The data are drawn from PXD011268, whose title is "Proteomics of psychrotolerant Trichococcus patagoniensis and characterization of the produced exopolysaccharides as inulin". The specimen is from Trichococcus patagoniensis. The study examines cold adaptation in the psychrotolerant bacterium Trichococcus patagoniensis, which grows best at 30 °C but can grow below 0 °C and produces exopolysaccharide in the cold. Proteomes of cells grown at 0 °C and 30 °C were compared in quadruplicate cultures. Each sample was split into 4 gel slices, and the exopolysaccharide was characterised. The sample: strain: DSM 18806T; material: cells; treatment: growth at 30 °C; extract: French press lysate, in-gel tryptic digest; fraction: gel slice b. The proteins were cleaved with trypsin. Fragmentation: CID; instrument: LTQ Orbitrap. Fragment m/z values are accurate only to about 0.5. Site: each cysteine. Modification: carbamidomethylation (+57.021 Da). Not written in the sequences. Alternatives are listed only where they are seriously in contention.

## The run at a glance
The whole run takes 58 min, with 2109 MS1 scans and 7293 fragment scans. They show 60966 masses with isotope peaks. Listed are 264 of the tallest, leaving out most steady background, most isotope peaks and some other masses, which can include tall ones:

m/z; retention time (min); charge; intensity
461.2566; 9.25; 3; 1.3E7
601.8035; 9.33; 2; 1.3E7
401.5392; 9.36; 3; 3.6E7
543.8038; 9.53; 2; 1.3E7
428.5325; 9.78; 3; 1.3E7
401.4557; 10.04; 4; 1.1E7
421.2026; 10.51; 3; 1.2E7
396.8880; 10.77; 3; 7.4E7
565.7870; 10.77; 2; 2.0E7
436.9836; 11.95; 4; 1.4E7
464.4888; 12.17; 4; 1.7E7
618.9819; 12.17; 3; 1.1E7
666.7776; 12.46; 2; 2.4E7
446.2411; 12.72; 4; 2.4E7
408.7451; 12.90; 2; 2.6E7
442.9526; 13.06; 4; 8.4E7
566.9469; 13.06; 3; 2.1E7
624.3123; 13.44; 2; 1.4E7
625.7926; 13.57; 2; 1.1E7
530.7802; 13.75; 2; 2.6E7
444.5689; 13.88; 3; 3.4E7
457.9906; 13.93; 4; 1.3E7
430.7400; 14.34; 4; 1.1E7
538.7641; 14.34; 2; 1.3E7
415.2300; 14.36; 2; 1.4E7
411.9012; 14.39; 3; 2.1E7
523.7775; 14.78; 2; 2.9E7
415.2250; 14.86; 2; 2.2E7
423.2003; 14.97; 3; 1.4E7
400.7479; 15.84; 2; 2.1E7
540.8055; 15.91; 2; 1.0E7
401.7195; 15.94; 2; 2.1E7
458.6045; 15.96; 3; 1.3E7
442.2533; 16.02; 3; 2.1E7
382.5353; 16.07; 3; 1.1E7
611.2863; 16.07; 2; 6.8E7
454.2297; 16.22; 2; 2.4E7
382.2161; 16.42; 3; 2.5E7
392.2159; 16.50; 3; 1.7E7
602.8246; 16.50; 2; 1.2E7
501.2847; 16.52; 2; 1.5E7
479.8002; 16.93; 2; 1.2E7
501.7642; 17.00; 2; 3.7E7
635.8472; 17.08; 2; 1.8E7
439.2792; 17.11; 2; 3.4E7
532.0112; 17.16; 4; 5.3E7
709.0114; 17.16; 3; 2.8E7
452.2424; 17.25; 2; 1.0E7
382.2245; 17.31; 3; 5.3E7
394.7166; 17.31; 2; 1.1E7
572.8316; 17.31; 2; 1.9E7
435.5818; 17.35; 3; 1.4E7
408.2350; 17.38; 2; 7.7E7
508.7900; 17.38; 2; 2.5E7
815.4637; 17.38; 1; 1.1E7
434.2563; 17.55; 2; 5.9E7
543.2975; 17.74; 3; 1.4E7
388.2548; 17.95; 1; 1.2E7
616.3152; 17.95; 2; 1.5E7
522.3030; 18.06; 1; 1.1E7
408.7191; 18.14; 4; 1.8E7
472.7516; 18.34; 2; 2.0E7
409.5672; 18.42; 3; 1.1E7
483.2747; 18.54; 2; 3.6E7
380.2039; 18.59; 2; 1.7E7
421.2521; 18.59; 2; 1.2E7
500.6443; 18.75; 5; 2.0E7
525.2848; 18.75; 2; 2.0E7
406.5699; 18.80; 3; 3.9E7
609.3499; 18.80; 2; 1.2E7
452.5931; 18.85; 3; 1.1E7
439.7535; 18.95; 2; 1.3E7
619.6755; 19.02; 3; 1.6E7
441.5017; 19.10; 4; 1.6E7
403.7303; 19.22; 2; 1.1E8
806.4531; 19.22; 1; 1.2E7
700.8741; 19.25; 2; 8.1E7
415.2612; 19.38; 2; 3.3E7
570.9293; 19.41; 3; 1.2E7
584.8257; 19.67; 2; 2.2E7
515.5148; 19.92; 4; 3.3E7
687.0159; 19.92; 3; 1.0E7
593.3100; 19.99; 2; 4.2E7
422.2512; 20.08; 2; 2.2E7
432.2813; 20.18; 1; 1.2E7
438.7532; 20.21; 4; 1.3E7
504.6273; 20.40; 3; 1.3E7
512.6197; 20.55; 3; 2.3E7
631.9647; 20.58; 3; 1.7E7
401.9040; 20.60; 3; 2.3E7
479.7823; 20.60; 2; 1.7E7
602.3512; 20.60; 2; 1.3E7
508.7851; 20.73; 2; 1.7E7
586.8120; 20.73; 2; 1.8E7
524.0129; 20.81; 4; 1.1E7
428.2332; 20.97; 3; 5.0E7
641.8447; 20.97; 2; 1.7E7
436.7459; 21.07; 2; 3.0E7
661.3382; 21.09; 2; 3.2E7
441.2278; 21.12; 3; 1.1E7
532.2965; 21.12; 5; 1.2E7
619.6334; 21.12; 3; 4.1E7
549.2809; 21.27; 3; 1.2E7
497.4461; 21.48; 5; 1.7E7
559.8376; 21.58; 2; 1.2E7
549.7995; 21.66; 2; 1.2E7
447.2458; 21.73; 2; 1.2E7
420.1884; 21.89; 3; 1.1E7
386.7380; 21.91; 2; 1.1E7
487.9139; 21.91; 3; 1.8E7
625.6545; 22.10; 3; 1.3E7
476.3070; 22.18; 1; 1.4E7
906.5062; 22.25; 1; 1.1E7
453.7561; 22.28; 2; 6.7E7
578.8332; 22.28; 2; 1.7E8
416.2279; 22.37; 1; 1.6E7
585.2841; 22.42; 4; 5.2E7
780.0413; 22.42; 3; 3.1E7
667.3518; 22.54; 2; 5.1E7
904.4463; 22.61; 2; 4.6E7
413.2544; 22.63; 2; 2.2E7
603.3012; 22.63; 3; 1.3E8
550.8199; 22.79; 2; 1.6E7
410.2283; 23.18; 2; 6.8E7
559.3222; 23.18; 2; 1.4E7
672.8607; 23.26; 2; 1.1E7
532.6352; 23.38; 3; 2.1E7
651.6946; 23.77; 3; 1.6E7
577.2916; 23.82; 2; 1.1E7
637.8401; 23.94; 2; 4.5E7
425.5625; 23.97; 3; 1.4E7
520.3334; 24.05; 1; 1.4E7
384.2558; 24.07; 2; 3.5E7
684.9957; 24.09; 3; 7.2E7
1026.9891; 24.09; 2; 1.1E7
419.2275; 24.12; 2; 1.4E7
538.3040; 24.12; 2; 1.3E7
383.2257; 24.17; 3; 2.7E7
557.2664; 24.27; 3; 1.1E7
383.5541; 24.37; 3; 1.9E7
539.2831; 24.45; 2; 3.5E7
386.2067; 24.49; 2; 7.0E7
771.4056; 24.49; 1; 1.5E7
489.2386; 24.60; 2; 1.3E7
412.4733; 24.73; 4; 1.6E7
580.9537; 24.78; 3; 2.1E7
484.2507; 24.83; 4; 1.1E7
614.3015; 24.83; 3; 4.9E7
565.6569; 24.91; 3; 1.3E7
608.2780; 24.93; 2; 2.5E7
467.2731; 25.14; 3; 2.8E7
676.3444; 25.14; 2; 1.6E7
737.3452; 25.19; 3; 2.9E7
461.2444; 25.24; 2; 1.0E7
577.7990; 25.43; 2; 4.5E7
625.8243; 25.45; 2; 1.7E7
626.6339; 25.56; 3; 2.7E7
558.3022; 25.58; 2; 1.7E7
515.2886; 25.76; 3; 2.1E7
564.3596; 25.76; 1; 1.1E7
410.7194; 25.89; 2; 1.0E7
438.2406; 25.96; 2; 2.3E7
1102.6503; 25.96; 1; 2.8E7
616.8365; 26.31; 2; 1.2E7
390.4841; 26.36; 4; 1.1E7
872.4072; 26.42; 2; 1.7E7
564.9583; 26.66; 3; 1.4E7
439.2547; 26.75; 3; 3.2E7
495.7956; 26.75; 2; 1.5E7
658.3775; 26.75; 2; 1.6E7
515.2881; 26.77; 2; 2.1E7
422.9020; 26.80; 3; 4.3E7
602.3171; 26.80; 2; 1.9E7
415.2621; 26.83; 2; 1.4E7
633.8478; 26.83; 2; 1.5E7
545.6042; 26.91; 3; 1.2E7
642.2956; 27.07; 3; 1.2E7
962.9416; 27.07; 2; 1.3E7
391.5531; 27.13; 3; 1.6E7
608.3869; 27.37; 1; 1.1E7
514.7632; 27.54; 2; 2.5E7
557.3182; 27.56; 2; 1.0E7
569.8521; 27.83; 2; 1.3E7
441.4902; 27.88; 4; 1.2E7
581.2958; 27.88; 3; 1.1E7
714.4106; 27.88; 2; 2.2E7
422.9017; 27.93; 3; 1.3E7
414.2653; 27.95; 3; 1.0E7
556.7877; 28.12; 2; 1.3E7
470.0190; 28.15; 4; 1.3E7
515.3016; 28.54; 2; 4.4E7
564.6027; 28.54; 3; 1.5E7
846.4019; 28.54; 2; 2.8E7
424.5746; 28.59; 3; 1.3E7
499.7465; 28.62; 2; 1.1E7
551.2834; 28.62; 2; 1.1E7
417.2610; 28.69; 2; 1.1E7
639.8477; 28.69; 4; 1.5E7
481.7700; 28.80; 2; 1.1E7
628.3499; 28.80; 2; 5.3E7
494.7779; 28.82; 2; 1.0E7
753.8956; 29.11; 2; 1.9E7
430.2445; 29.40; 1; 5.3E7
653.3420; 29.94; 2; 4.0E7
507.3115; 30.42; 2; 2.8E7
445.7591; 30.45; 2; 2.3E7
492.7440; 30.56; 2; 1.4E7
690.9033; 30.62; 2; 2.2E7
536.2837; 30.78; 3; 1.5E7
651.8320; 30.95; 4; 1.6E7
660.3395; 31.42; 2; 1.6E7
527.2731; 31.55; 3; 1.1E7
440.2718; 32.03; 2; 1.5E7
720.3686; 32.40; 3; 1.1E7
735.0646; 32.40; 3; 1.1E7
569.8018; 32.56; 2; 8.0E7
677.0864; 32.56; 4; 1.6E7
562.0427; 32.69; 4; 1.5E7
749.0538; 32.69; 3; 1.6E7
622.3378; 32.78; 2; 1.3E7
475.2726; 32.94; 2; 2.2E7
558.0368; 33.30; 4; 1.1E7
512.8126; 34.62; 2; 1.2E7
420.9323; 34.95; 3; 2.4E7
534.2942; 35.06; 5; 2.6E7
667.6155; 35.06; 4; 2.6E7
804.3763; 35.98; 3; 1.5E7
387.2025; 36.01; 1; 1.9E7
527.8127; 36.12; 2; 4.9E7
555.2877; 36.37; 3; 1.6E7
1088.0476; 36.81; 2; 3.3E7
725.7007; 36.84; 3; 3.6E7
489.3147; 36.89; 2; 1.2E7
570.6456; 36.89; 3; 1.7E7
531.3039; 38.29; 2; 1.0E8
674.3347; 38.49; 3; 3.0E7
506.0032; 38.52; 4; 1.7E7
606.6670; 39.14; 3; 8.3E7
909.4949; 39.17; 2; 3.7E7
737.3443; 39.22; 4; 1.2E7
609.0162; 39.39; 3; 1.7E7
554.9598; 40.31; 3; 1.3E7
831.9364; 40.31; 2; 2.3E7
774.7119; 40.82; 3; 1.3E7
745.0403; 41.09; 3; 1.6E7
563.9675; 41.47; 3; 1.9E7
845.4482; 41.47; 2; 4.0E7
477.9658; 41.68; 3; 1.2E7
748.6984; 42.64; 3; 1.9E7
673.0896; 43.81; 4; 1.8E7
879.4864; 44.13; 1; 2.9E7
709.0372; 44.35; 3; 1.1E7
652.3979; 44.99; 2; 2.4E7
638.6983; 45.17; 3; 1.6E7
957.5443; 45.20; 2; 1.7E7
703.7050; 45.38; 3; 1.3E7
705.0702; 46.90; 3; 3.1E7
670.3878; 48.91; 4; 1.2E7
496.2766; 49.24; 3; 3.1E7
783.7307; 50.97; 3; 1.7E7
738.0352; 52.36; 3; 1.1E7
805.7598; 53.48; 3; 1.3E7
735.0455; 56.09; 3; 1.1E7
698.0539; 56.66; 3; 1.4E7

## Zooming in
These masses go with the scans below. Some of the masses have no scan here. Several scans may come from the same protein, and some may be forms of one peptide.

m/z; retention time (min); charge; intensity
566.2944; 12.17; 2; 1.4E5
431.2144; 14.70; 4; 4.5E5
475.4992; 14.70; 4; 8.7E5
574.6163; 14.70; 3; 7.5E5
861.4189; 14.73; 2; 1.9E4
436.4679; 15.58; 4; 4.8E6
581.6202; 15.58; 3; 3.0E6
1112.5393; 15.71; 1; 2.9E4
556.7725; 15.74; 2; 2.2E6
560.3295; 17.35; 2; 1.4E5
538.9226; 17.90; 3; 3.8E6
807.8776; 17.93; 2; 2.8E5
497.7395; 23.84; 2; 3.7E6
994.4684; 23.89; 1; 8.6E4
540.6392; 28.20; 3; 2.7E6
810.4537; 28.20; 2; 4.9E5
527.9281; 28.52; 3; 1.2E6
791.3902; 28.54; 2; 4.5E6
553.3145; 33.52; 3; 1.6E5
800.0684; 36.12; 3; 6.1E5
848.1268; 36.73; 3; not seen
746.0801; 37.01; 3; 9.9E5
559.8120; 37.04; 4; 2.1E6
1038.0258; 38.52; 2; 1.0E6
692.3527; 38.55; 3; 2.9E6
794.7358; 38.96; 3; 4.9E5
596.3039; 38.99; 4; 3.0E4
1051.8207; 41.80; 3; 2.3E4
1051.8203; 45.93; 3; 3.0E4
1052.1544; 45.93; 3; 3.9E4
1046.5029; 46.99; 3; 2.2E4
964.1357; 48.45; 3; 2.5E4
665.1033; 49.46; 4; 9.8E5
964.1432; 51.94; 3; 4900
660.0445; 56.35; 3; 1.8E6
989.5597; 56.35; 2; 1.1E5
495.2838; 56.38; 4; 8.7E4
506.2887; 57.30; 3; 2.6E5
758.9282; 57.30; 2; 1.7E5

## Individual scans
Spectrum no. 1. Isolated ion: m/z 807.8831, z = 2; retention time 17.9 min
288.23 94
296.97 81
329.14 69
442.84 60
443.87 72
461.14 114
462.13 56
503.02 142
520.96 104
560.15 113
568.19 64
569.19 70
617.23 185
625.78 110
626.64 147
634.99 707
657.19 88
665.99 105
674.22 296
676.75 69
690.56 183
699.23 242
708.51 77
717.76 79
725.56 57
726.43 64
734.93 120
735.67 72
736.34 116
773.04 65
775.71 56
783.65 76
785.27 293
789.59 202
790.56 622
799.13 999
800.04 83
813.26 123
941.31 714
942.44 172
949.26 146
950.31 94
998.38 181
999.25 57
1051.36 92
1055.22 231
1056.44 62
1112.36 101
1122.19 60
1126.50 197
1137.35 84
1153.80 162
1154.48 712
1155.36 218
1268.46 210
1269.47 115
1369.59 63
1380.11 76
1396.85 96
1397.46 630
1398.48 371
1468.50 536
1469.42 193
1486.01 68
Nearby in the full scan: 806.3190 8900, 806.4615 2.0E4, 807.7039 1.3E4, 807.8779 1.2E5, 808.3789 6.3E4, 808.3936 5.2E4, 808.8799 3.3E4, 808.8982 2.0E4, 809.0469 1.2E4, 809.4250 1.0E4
Peptide: GSSDRYFQGGVNEAK
Probability correct: 99%
Interpreted peaks:
ion	m/z
y4	461.14
b5	503.02
y5	560.15
y6	617.23
y11-H2O++ or b12-H2O++	625.78
y11++ or b12++	634.99
y7-NH3	657.19
y7	674.22
b13++	699.23
b14++	734.93
y13++	735.67
y8-NH3 or a7	785.27
prec-H2O++	799.13
b7	813.26
b8	941.31
b8 isotope	942.44
y9	949.26
y9 isotope	950.31
b9	998.38
b9 isotope	999.25
b10	1055.22
y10	1112.36
b11-NH3	1137.35
b11	1154.48
b11 isotope	1155.36
b12 or y11	1268.46
a13	1369.59
b13	1397.46
b13 isotope	1398.48
b14	1468.50
b14 isotope	1469.42

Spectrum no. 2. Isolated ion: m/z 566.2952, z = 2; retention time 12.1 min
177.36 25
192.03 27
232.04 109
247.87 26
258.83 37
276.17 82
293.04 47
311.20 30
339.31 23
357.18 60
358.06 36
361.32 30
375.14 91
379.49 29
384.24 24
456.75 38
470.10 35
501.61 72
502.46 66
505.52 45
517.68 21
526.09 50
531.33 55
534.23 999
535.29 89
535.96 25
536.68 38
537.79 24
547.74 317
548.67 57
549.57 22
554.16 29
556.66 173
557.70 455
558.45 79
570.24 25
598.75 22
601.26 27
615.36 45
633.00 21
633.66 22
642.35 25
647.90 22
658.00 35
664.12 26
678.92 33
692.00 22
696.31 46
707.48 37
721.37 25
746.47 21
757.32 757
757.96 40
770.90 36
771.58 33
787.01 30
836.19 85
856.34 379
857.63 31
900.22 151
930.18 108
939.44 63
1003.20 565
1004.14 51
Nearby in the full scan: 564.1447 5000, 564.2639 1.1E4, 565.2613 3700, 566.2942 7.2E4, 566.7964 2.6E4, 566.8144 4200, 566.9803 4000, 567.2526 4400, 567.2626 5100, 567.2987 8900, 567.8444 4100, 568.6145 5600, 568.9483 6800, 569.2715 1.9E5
Peptide: KM[Oxidation]VPEGIEGR
Probability correct: 99%
Interpreted peaks:
ion	m/z
y2	232.04
b2	276.17
b3-H2O	357.18
b3	375.14
y5	531.33
prec-H2O++	557.70
b5	601.26
y7	757.32
y8	856.34
b8	900.22
b9-H2O	939.44
y9	1003.20
y9 isotope	1004.14

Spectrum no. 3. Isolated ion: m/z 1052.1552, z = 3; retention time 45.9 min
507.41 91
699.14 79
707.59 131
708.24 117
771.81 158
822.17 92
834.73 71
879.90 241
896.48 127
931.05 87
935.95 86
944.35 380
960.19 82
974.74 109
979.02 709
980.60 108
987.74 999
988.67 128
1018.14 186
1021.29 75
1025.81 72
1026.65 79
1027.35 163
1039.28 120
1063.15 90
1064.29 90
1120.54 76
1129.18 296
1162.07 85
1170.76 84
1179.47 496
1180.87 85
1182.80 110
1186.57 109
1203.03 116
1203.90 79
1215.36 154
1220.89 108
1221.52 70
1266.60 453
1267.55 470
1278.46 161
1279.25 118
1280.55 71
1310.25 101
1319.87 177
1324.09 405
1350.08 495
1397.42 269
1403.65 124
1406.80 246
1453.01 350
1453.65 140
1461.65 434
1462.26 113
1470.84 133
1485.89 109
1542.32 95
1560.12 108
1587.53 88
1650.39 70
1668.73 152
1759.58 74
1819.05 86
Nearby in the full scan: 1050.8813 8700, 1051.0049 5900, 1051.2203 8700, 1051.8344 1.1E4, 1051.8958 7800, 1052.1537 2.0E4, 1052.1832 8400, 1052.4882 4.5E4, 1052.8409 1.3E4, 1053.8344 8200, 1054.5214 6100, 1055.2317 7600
Peptide: AM[Oxidation]AAGGHAVMLGSMLAGTDESPGEFEIFQGR at M+1
Probability correct: 65%
Next best: AMAAGGHAVM[Oxidation]LGSMLAGTDESPGEFEIFQGR at M+1 (25%); AMAAGGHAVMLGSM[Oxidation]LAGTDESPGEFEIFQGR at M+1 (5%)
Interpreted peaks, assuming the first:
ion	m/z
y4	507.41
b15++	708.24
b17++	771.81
b18++	822.17
y15++	834.73
b19++	879.90
y7	896.48
b20++	944.35
b21-H2O++ or y29+++	979.02
b21++	987.74
b11	1026.65
b24-H2O++	1120.54
y10	1179.47
y22++	1186.57
b25++	1203.03
y11	1266.60
b26++	1267.55
b27++	1324.09
y27++ or b28++	1397.42
b29-H2O++ or b29-NH3++	1453.01
b29++	1461.65
y15	1668.73

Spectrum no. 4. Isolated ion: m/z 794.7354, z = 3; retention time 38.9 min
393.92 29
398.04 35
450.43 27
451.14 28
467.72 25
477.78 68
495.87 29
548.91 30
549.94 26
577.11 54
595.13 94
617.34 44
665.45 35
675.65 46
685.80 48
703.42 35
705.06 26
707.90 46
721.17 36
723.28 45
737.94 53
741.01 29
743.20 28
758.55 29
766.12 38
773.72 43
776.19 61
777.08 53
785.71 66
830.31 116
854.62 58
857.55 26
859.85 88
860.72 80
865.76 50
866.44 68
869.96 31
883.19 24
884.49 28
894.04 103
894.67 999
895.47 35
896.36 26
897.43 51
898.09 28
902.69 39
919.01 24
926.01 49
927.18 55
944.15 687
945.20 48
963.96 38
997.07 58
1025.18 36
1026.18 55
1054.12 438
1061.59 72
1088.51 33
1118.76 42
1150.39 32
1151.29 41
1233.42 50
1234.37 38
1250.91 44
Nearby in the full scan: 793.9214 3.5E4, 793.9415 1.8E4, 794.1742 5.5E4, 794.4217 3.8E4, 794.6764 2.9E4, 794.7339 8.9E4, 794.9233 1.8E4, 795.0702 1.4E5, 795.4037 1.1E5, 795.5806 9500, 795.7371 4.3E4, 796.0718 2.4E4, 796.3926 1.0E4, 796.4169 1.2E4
Peptide: SGMGYVGAANLQELRDNAQFIK
Probability correct: 90%
Interpreted peaks:
ion	m/z
b6	595.13
b8	723.28
y12++	737.94
y14++	830.31
y16++	894.67
y17++	944.15
y19++	1054.12

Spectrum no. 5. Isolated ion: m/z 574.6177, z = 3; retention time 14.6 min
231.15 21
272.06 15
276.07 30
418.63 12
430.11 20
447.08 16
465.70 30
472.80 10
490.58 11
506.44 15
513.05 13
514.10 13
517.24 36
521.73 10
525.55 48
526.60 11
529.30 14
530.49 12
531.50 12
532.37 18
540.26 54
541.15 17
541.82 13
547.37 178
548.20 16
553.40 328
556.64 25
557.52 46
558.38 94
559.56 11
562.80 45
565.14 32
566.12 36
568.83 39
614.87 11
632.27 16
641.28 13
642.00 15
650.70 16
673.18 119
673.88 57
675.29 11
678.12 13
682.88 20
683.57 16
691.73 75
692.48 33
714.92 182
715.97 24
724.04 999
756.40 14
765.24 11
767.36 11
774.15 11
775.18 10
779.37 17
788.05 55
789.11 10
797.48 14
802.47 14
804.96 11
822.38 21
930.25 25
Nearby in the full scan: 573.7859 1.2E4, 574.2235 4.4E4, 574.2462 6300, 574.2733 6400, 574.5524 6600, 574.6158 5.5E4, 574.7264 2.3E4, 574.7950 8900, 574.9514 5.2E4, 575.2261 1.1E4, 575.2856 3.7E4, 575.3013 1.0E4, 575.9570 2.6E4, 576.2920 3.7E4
Peptide: FKTYRGM[Oxidation]GSLAAM[Oxidation]EK
Probability correct: 99%
Interpreted peaks:
ion	m/z
b4	540.26
b4 isotope	541.15
y5	565.14
y12++	673.18
b13-H2O++ or y13-H2O++	714.92
y13++ or b13++	724.04
y8	822.38

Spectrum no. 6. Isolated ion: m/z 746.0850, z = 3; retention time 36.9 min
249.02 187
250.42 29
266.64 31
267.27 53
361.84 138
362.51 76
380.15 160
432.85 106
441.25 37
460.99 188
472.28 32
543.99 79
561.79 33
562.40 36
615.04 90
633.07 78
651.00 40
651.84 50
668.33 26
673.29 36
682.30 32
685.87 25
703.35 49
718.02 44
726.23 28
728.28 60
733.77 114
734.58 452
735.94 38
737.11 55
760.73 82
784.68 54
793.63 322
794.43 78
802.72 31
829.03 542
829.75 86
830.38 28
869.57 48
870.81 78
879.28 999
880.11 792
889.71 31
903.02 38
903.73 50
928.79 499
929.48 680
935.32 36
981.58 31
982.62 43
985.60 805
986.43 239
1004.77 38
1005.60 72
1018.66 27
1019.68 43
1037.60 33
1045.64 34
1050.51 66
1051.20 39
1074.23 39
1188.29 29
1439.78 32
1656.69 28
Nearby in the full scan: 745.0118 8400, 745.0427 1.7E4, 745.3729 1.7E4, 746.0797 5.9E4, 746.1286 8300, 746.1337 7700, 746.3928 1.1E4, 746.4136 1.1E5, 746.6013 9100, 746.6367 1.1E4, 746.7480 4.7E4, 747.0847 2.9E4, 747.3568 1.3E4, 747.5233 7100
Peptide: EHLVTAPVGTSLKDAESILQK
Probability correct: 99%
Interpreted peaks:
ion	m/z
b2-H2O	249.02
b2	267.27
b3	380.15
b5-H2O	562.40
y14-H2O++	735.94
b15++	760.73
y15++	793.63
y16++	829.03
y17++	879.28
y18++	929.48
b19++	981.58
y19++	985.60
b10	1005.60

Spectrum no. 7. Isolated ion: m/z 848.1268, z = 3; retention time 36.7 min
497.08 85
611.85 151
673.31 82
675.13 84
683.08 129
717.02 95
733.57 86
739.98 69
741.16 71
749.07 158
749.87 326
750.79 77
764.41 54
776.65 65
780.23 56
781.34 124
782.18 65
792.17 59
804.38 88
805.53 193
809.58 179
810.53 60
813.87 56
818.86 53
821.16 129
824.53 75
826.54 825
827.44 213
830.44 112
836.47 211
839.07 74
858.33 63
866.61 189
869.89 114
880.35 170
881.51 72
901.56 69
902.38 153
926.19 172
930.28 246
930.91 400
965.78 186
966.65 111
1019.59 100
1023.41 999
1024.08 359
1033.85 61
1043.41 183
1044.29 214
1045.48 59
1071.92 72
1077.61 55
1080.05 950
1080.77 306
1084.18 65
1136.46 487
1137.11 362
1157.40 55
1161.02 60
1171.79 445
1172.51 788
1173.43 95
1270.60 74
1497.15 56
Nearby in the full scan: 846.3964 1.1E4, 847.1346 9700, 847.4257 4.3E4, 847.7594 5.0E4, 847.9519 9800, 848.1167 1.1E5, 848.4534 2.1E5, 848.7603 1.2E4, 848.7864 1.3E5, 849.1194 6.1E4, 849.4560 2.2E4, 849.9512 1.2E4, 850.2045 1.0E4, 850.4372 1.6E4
Peptide: AQALLDAGADAIVIDTAHGHSAGVIR
Probability correct: 90%
Interpreted peaks:
ion	m/z
y21+++ or b7	683.08
y14++	717.02
y15-H2O++	764.41
b17++	805.53
y25+++	824.53
y17++	866.61
b19++ or y18++	902.38
y19++	930.91
y21++	1023.41
y22++	1080.05
y23++	1136.46
y24++	1172.51

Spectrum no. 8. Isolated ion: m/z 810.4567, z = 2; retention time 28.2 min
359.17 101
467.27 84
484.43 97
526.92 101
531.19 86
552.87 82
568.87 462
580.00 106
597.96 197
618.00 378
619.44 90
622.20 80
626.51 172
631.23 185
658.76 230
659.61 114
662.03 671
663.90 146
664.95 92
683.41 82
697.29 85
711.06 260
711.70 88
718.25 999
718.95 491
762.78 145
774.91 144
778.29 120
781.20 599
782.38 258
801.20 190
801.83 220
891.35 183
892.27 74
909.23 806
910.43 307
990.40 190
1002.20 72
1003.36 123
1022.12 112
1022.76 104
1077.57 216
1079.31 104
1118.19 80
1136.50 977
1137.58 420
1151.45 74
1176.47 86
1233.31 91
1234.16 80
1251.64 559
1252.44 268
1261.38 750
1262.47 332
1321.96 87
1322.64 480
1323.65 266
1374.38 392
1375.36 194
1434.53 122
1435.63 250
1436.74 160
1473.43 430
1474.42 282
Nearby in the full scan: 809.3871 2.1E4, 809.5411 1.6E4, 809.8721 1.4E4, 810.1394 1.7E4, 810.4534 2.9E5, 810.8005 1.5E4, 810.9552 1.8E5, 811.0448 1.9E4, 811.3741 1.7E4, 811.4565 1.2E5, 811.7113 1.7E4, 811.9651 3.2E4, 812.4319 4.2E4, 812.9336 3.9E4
Peptide: AIIADGGIKYSGDIVK
Probability correct: 99%
Interpreted peaks:
ion	m/z
y3	359.17
y5	531.19
y11++	568.87
b7-H2O	580.00
b7	597.96
y6	618.00
b13++	631.23
y13++	662.03
b8	711.06
y14++	718.25
y15++	774.91
y7	781.20
y7 isotope	782.38
prec-H2O++	801.20
y8-H2O	891.35
y8	909.23
b10	1002.20
y9	1022.12
y10	1079.31
y11	1136.50
y11 isotope	1137.58
y12-H2O or a13	1233.31
y12	1251.64
y12 isotope	1252.44
b13	1261.38
b13 isotope	1262.47
y13	1322.64
y13 isotope	1323.65
b14	1374.38
b14 isotope	1375.36
y14	1435.63
y14 isotope	1436.74
b15	1473.43
b15 isotope	1474.42

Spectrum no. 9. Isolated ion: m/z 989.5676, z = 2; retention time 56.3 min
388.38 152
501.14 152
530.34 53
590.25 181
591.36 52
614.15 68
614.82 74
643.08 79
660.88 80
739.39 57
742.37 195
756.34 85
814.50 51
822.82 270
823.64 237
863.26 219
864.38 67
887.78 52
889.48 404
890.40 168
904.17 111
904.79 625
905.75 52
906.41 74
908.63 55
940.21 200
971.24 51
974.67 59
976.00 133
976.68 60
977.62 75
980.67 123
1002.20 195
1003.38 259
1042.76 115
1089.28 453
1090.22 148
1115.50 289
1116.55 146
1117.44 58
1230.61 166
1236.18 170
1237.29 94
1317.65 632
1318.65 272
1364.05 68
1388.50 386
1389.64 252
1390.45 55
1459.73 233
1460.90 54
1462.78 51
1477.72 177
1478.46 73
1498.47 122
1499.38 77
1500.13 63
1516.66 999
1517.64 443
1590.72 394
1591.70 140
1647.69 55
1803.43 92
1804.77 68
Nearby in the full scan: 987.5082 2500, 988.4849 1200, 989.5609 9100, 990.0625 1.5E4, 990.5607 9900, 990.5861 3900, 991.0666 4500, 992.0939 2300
Peptide: VAYKGAASDIIFQLLGGVR
Probability correct: 99%
Interpreted peaks:
ion	m/z
y4	388.38
y5 or b5-H2O	501.14
b6	590.25
b6 isotope	591.36
y6	614.15
b7-H2O	643.08
b14++	739.39
y7	742.37
y16++	822.82
b9	863.26
b9 isotope	864.38
y8	889.48
y8 isotope	890.40
y17++	904.79
y18++	940.21
prec-H2O++	980.67
y9	1002.20
b11	1089.28
b11 isotope	1090.22
y10	1115.50
y10 isotope	1116.55
y11	1230.61
y12	1317.65
y12 isotope	1318.65
y13	1388.50
y13 isotope	1389.64
y14	1459.73
y14 isotope	1460.90
b14	1477.72
y15	1516.66
y15 isotope	1517.64
b15	1590.72
b15 isotope	1591.70
b16	1647.69

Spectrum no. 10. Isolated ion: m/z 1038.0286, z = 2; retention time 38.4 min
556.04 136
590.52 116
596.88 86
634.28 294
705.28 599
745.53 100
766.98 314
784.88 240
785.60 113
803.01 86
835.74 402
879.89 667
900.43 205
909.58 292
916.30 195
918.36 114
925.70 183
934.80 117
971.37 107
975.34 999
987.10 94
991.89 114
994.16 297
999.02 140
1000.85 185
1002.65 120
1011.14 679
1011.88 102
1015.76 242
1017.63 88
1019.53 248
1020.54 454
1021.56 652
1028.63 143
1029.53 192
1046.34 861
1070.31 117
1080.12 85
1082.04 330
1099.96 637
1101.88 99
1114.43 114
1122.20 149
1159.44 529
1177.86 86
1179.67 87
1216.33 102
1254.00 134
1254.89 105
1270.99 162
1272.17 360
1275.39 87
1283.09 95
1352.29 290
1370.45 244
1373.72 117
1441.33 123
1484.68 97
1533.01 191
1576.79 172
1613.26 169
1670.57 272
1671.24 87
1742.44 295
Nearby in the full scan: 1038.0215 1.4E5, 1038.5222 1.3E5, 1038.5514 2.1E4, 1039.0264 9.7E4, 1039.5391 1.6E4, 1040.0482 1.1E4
Peptide: EQFPEATLIAGNVATAEGTR
Probability correct: 99%
Interpreted peaks:
ion	m/z
y6	634.28
y7	705.28
b7	803.01
y17++	835.74
y18++	909.58
b8	916.30
y9	918.36
y10	975.34
y11	1046.34
y12	1159.44
b13	1370.45
y14	1373.72
y17	1670.57

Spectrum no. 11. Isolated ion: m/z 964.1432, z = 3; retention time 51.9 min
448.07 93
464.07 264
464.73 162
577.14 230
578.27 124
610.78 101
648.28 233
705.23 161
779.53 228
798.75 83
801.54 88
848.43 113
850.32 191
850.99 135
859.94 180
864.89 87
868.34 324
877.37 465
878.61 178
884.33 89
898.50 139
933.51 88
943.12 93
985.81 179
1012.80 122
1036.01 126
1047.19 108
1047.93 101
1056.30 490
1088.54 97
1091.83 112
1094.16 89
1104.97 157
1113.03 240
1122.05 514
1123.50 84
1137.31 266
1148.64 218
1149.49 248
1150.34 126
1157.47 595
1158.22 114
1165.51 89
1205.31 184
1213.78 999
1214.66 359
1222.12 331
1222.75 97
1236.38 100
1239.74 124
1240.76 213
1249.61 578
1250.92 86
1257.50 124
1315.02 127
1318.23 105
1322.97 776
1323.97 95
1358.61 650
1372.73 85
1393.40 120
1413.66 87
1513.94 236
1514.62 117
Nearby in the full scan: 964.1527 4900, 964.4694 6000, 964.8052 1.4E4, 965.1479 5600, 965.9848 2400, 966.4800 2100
Peptide: NLHLNIPIM[Oxidation]SASMDTVTDAAMAIAM[Oxidation]AR
Probability correct: 85%
Next best: NLHLNIPIMSASM[Oxidation]DTVTDAAMAIAM[Oxidation]AR (15%)
Interpreted peaks, assuming the first:
ion	m/z
y4	464.07
y5	577.14
b11++	610.78
y6	648.28
b6	705.23
y7	779.53
y8	850.32
b16-H2O++	868.34
b16++	877.37
b8-NH3	898.50
b18++	985.81
b20++	1056.30
b21-H2O++	1113.03
b21++	1122.05
y11	1137.31
b22-H2O++	1148.64
b10	1149.49
b10 isotope	1150.34
b22++	1157.47
b23++	1213.78
y12	1236.38
b24++	1249.61
b25++	1322.97
b26++	1358.61

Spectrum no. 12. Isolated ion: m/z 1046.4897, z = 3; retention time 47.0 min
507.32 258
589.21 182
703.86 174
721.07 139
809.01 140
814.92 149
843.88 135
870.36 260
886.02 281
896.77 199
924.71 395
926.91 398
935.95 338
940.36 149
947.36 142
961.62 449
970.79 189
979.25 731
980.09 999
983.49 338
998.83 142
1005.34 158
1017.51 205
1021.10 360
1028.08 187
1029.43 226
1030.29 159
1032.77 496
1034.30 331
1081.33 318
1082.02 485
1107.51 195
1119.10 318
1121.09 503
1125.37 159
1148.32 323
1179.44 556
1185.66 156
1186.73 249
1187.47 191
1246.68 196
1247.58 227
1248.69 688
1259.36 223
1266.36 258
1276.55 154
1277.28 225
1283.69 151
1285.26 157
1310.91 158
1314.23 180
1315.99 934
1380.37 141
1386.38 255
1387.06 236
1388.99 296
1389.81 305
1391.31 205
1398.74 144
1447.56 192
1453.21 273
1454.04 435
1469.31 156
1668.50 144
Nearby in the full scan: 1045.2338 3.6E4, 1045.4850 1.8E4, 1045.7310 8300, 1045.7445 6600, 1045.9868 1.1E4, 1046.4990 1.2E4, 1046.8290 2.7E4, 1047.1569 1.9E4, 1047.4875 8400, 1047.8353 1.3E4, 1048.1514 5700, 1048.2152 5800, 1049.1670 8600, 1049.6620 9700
Peptide: AMAAGGHAVMLGSMLAGTDESPGEFEIFQGR
Probability correct: 90%
Interpreted peaks:
ion	m/z
y4	507.32
y16++	870.36
y17++	926.91
y29+++	979.25
b21++	980.09
y21++	1121.09
y10	1179.44
y22++	1186.73
b26++	1259.36
y11	1266.36
b27++	1315.99
b28++	1389.81
b15	1398.74
b29++	1454.04

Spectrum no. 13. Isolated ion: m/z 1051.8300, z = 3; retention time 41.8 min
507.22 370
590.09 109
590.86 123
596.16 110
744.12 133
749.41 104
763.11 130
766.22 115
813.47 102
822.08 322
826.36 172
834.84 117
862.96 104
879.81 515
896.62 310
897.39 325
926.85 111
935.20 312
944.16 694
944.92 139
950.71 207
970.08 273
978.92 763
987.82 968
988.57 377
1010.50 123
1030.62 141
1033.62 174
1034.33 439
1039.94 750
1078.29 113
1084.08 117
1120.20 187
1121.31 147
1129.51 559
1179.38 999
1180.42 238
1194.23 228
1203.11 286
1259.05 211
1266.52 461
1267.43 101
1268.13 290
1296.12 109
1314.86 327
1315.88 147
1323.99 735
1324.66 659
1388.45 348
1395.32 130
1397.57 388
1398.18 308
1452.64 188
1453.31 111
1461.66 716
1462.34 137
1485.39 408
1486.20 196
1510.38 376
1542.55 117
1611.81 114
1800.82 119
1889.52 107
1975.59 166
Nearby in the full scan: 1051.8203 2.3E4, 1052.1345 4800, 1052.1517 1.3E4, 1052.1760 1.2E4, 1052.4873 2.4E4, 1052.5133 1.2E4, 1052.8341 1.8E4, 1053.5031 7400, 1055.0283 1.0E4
Relative to scan 12, the neutral mass is about 16.02 Da heavier. The peaks in common include scan 12's y4, y10, y11 and y17++. Moved by the same mass, divided by the ion's charge: scan 12's b21++ to 987.82, b27++ to 1323.99, b28++ to 1397.57, b29++ to 1461.66.
Peptide: AMAAGGHAVMLGSM[Oxidation]LAGTDESPGEFEIFQGR
Probability correct: 60%
Next best: AMAAGGHAVM[Oxidation]LGSMLAGTDESPGEFEIFQGR (35%)
Interpreted peaks, assuming the first:
ion	m/z
y4	507.22
b7	596.16
y6	749.41
b9	766.22
b18-H2O++	813.47
b18++	822.08
y15++	834.84
b19++	879.81
y7	896.62
b10	897.39
y17++	926.85
b20++	944.16
b21++	987.82
b11	1010.50
b24++ or y21++	1129.51
y10	1179.38
y10 isotope	1180.42
b25-H2O++ or y22++	1194.23
b25++	1203.11
y11	1266.52
b27++	1323.99
b28++	1397.57
b29-H2O++	1452.64
b29++	1461.66
b16	1485.39
b16 isotope	1486.20
y13	1510.38
b17	1542.55
y14	1611.81

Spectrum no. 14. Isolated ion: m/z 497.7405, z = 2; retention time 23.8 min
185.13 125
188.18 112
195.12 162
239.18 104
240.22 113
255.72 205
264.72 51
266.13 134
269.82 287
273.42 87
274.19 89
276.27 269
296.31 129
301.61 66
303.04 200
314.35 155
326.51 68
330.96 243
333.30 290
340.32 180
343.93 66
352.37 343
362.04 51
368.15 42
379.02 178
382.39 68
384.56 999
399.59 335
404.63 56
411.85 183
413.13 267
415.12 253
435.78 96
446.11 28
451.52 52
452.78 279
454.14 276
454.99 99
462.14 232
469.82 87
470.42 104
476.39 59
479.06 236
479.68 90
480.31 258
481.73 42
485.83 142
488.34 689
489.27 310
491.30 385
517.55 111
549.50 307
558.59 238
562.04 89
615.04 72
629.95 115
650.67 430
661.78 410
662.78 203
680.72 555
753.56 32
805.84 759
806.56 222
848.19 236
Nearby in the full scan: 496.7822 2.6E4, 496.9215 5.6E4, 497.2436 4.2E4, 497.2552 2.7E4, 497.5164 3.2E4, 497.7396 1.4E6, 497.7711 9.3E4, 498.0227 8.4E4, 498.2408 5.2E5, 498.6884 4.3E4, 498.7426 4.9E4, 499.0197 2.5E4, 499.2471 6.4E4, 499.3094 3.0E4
Peptide: GMGSLAAMEK
Probability correct: 90%
Interpreted peaks:
ion	m/z
y2	276.27
b4	333.30
prec-H2O++	488.34
y5	549.50
y8	806.56

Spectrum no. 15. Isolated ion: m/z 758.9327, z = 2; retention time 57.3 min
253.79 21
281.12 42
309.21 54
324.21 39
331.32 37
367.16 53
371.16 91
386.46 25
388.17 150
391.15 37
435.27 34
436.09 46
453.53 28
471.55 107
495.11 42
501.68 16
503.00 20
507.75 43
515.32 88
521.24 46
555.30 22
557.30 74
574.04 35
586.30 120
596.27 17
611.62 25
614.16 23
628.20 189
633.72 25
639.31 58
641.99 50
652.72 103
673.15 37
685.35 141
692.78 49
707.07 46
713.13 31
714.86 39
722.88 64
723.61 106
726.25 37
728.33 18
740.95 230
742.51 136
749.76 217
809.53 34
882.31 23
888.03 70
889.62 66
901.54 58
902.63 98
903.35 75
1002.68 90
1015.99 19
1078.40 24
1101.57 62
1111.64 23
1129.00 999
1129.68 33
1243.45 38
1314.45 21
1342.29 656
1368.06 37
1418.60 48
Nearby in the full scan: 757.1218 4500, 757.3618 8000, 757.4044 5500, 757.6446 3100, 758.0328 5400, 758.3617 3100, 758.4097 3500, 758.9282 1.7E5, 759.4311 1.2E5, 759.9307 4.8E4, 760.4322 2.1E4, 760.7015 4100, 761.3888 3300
Compared with scan 9, the neutral mass is about 461.27 Da lighter. Shared peaks include that scan's y4, y7, y8 and y9. Shifted by that mass: scan 9's b11 to 628.20 (b7 here), b15 to 1129.68 (b11 here).
Peptide: GAASDIIFQLLGGVR
Probability correct: 99%
Interpreted peaks:
ion	m/z
y3	331.32
y4-NH3	371.16
y4	388.17
b6	515.32
y6-H2O	596.27
b7	628.20
y7	742.51
prec-H2O++	749.76
y8	889.62
b9	903.35
y9	1002.68
b11-H2O	1111.64
b11	1129.68

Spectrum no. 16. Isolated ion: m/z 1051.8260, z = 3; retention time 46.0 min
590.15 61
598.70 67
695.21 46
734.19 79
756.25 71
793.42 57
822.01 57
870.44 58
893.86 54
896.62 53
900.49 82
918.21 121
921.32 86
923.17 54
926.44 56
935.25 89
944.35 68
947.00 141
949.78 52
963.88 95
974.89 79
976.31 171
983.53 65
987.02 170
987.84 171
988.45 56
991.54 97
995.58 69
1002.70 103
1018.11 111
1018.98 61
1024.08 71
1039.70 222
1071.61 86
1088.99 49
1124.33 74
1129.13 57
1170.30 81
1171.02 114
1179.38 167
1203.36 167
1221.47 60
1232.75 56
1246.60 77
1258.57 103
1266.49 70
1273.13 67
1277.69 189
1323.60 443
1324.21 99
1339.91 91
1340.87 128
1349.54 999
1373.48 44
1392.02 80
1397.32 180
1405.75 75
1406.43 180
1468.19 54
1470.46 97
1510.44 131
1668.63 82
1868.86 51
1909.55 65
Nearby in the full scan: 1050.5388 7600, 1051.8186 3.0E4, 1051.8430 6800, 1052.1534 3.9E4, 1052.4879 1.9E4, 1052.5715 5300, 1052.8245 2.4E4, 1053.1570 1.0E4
Against scan 12, this peptide measures about 16.01 Da heavier. The peaks in common include that scan's y10, y11 and y16++. Moved by the same mass, divided by the ion's charge: that scan's b21++ to 987.84, b27++ to 1323.60.
Peptide: AM[Oxidation]AAGGHAVMLGSMLAGTDESPGEFEIFQGR
Probability correct: 70%
Next best: AMAAGGHAVMLGSM[Oxidation]LAGTDESPGEFEIFQGR (10%); AMAAGGHAVM[Oxidation]LGSMLAGTDESPGEFEIFQGR (10%)
Interpreted peaks, assuming the first:
ion	m/z
y10++	590.15
b16-H2O++	734.19
y16++	870.44
y25+++	893.86
b20-H2O++	935.25
b20++	944.35
b21++	987.84
b13	1170.30
y10	1179.38
b25++	1203.36
b26-H2O++	1258.57
y11	1266.49
b27++	1323.60
y25++	1339.91
y27++ or b28++	1397.32
y29++	1468.19
y13	1510.44
y15	1668.63

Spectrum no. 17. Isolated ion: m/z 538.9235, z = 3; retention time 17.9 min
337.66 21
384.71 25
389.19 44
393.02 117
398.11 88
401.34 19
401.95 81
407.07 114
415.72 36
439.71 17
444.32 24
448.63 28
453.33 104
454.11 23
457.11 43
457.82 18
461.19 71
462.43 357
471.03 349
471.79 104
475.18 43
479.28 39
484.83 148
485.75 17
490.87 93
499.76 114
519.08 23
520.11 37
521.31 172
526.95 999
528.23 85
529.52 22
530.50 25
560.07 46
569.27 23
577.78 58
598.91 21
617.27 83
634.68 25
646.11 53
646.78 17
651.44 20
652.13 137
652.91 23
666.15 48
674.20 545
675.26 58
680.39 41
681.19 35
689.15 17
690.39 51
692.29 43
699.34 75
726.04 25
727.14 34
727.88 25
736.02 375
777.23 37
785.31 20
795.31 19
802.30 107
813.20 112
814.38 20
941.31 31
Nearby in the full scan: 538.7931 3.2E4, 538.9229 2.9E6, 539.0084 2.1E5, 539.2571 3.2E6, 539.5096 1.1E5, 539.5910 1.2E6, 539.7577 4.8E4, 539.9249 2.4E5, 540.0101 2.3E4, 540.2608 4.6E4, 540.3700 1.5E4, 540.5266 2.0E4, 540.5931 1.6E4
Same neutral mass as scan 1, at another charge and at about the same time. The peaks in common include scan 1's b7, b8, b13++, y4, y6, y7 and y13++.
Peptide: GSSDRYFQGGVNEAK
Probability correct: 99%
Interpreted peaks:
ion	m/z
y7++	337.66
b7-H2O++	398.11
y8++	401.95
b7++	407.07
y4	461.19
b8++	471.03
b9-H2O++ or y13+++	490.87
b9++	499.76
b10++	528.23
b11++	577.78
y6	617.27
b6	666.15
y7	674.20
y7 isotope	675.26
y12++	692.29
b13++	699.34
y13++	736.02
y8	802.30
b7	813.20
b7 isotope	814.38
b8	941.31

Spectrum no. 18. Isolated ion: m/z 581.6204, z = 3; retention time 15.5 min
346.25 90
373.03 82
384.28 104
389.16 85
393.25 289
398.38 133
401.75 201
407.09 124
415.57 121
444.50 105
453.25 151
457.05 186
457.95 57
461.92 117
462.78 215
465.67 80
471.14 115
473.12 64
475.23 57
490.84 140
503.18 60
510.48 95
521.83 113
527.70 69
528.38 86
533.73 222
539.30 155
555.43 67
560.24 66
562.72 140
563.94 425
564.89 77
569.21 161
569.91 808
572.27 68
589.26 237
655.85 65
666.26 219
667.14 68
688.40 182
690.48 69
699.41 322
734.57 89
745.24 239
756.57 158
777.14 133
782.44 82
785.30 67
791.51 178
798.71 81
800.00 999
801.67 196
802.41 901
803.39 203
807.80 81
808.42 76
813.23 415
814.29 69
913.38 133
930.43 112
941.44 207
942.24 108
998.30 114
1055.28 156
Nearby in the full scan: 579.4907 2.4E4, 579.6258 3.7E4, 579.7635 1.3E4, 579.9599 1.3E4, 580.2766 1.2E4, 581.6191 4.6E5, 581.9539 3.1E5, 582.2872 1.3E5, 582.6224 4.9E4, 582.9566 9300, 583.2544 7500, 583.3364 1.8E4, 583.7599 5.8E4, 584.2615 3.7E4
Relative to scan 1, the neutral mass is about 128.09 Da heavier. Shared peaks include scan 1's b5, b7, b8, b9 and b10. Moved by the same mass, divided by the ion's charge: scan 1's b14++ to 798.71 (b15++ here), y4 to 589.26 (y5 here), y5 to 688.40 (y6 here), y6 to 745.24 (y7 here), y7 to 802.41 (y8 here).
Peptide: GSSDRYFQGGVNEAKK
Probability correct: 99%
Interpreted peaks:
ion	m/z
y3	346.25
y8++	401.75
b7++	407.09
y9++	465.67
b8++	471.14
y4	475.23
b9-H2O++	490.84
b5	503.18
b10++	528.38
y10++	539.30
y5-NH3	572.27
y5	589.26
b6	666.26
b6 isotope	667.14
y6	688.40
y7	745.24
y13++	756.57
b15++	798.71
y14++	800.00
y8	802.41
y8 isotope	803.39
b7	813.23
b7 isotope	814.29
y9	930.43
b8	941.44
b8 isotope	942.24
b9	998.30
b10	1055.28

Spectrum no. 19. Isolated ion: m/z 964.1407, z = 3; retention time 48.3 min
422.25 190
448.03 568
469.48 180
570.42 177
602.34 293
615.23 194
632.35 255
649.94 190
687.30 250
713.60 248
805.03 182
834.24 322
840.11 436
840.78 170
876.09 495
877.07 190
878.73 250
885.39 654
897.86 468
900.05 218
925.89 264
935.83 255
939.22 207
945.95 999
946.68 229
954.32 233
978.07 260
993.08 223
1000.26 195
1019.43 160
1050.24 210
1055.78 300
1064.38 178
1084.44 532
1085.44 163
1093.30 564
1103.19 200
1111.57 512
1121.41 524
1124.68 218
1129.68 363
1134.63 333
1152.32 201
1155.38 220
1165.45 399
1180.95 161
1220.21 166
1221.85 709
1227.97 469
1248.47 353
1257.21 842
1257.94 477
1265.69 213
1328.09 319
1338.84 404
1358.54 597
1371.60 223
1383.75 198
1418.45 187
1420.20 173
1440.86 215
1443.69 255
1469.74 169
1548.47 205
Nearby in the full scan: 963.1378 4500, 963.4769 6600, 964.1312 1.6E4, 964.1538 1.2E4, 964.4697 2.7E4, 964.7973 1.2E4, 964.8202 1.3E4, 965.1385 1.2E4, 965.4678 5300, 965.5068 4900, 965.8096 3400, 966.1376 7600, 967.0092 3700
Peptide: NLHLNIPIM[Oxidation]SASM[Oxidation]DTVTDAAMAIAMAR
Probability correct: 90%
Interpreted peaks:
ion	m/z
y4	448.03
y6-NH3	615.23
y6	632.35
b6-H2O	687.30
y8	834.24
b16++	885.39
b17++	935.83
b20++	1064.38
y21++	1093.30
y11	1121.41
b21++	1129.68
b22++	1165.45
b23++	1221.85
b24-H2O++	1248.47
b24++	1257.21
b26++	1358.54

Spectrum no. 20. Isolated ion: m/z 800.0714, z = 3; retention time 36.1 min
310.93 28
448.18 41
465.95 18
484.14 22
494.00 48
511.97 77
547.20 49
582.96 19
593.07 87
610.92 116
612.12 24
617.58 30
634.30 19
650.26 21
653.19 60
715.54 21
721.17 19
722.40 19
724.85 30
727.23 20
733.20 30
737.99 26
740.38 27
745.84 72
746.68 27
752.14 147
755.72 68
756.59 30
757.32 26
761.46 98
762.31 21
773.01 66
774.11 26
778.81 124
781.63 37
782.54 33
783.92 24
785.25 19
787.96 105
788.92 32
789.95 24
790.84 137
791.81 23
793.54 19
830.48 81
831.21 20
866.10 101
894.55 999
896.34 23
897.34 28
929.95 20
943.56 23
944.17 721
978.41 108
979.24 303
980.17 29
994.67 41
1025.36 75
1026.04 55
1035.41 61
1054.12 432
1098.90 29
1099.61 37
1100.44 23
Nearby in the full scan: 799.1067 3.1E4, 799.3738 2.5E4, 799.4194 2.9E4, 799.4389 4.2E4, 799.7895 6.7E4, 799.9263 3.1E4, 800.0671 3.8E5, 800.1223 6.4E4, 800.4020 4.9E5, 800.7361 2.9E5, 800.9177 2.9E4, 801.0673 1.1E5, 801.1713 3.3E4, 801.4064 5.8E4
Against scan 4, the neutral mass is about 16.01 Da heavier. Shared peaks include that scan's y12++, y14++, y16++, y17++ and y19++.
Peptide: SGM[Oxidation]GYVGAANLQELRDNAQFIK
Probability correct: 90%
Interpreted peaks:
ion	m/z
b6-H2O	593.07
b7-H2O	650.26
y12++	737.99
y20+++	752.14
y14++	830.48
y15++	866.10
y16++	894.55
y17++	944.17
y19++	1054.12

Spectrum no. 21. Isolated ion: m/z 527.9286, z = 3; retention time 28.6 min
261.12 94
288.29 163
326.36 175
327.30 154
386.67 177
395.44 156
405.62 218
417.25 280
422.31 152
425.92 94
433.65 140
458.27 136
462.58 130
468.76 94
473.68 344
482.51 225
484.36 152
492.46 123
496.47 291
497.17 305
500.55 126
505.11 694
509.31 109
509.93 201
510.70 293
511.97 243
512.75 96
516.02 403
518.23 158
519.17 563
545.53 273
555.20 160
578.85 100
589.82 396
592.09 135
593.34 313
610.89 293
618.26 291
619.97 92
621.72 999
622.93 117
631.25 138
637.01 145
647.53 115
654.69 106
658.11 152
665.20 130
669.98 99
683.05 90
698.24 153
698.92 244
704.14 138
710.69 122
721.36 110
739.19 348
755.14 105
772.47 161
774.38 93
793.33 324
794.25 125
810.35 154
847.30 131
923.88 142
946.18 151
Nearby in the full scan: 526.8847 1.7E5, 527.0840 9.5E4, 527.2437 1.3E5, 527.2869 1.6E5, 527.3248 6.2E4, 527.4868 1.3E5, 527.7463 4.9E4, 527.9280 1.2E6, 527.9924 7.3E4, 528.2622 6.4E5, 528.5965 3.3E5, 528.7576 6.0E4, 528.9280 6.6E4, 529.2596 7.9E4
Peptide: SGM[Oxidation]GYVGAANLQELR
Probability correct: 99%
Interpreted peaks:
ion	m/z
y2	288.29
b9++	405.62
y3	417.25
y7++	422.31
b11++	519.17
b8	739.19
y6	772.47
b9	810.35

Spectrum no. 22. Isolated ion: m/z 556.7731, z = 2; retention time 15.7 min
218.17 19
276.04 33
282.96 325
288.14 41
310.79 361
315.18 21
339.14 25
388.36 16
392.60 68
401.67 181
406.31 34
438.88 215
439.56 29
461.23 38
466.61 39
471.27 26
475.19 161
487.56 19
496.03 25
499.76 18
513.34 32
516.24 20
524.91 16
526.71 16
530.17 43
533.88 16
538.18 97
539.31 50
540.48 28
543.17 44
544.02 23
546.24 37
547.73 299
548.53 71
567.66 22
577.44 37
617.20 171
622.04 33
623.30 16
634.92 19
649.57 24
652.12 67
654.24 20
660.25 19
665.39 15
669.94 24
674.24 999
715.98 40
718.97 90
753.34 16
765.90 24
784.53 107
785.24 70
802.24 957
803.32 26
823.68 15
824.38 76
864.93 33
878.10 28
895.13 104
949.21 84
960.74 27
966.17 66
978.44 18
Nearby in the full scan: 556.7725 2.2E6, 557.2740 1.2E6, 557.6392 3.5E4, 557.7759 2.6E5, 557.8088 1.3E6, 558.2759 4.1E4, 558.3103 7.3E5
Compared with scan 17, this peptide measures about 502.22 Da lighter. The peaks in common include scan 17's y6, y7, y8 and y8++. Shifted by that mass: scan 17's b7 to 310.79 (b2 here), b8 to 438.88 (b3 here).
Peptide: YFQGGVNEAK
Probability correct: 99%
Interpreted peaks:
ion	m/z
a2	282.96
b2	310.79
y8++	401.67
b3	438.88
y9++	475.19
b4	496.03
prec-H2O++	547.73
y6	617.20
b6	652.12
y7	674.24
y8-NH3	785.24
y8	802.24
y8 isotope	803.32
b8-NH3	878.10
b8	895.13
y9	949.21
b9	966.17

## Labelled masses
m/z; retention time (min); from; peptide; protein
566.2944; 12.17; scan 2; KM[Oxidation]VPEGIEGR; guaB
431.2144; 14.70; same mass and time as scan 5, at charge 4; FKTYRGM[Oxidation]GSLAAM[Oxidation]EK; guaB
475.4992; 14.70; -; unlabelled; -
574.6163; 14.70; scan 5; FKTYRGM[Oxidation]GSLAAM[Oxidation]EK; guaB
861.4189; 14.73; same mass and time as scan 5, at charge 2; FKTYRGM[Oxidation]GSLAAM[Oxidation]EK; guaB
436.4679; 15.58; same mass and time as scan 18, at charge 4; GSSDRYFQGGVNEAKK; guaB
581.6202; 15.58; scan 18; GSSDRYFQGGVNEAKK; guaB
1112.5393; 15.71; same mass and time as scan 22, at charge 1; YFQGGVNEAK; guaB
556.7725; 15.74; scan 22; YFQGGVNEAK; guaB
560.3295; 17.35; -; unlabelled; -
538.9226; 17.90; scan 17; GSSDRYFQGGVNEAK; guaB
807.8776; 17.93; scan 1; GSSDRYFQGGVNEAK; guaB
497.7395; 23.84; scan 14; GMGSLAAMEK; guaB
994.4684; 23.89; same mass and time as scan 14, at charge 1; GMGSLAAMEK; guaB
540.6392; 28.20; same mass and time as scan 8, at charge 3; AIIADGGIKYSGDIVK; guaB
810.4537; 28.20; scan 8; AIIADGGIKYSGDIVK; guaB
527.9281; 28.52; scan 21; SGM[Oxidation]GYVGAANLQELR; guaB
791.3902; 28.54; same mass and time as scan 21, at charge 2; SGM[Oxidation]GYVGAANLQELR; guaB
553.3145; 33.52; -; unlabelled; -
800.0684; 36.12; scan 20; SGM[Oxidation]GYVGAANLQELRDNAQFIK; guaB
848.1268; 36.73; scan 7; AQALLDAGADAIVIDTAHGHSAGVIR; guaB
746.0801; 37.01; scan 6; EHLVTAPVGTSLKDAESILQK; guaB
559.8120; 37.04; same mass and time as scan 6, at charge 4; EHLVTAPVGTSLKDAESILQK; guaB
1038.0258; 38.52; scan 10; EQFPEATLIAGNVATAEGTR; guaB
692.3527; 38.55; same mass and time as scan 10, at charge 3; EQFPEATLIAGNVATAEGTR; guaB
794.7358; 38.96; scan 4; SGMGYVGAANLQELRDNAQFIK; guaB
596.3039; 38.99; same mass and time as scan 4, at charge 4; SGMGYVGAANLQELRDNAQFIK; guaB
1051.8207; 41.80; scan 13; AMAAGGHAVMLGSM[Oxidation]LAGTDESPGEFEIFQGR (site uncertain); guaB
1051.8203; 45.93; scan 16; AM[Oxidation]AAGGHAVMLGSMLAGTDESPGEFEIFQGR (site uncertain); guaB
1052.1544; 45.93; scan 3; AM[Oxidation]AAGGHAVMLGSMLAGTDESPGEFEIFQGR at M+1 (site uncertain); guaB
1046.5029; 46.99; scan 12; AMAAGGHAVMLGSMLAGTDESPGEFEIFQGR; guaB
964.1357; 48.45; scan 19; NLHLNIPIM[Oxidation]SASM[Oxidation]DTVTDAAMAIAMAR; guaB
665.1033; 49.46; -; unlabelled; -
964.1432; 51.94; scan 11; NLHLNIPIM[Oxidation]SASMDTVTDAAMAIAM[Oxidation]AR (site uncertain); guaB
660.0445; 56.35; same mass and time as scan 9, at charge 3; VAYKGAASDIIFQLLGGVR; guaB
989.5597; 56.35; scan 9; VAYKGAASDIIFQLLGGVR; guaB
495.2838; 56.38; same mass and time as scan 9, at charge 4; VAYKGAASDIIFQLLGGVR; guaB
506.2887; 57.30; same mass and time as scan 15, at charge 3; GAASDIIFQLLGGVR; guaB
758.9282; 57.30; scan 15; GAASDIIFQLLGGVR; guaB

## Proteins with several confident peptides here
- Scans 1, 2, 3, 4, 5, 6, 7, 8, 9, 10, 11, 12, 13, 14, 15, 16, 17, 18, 19, 20, 21 and 22: 16 peptides of Inosine-5'-monophosphate dehydrogenase (guaB, A0A2T5IIF9). These scans cover residues 41-67, 162-182, 239-264, 271-290, 339-385 and 387-467 of its 494 residues.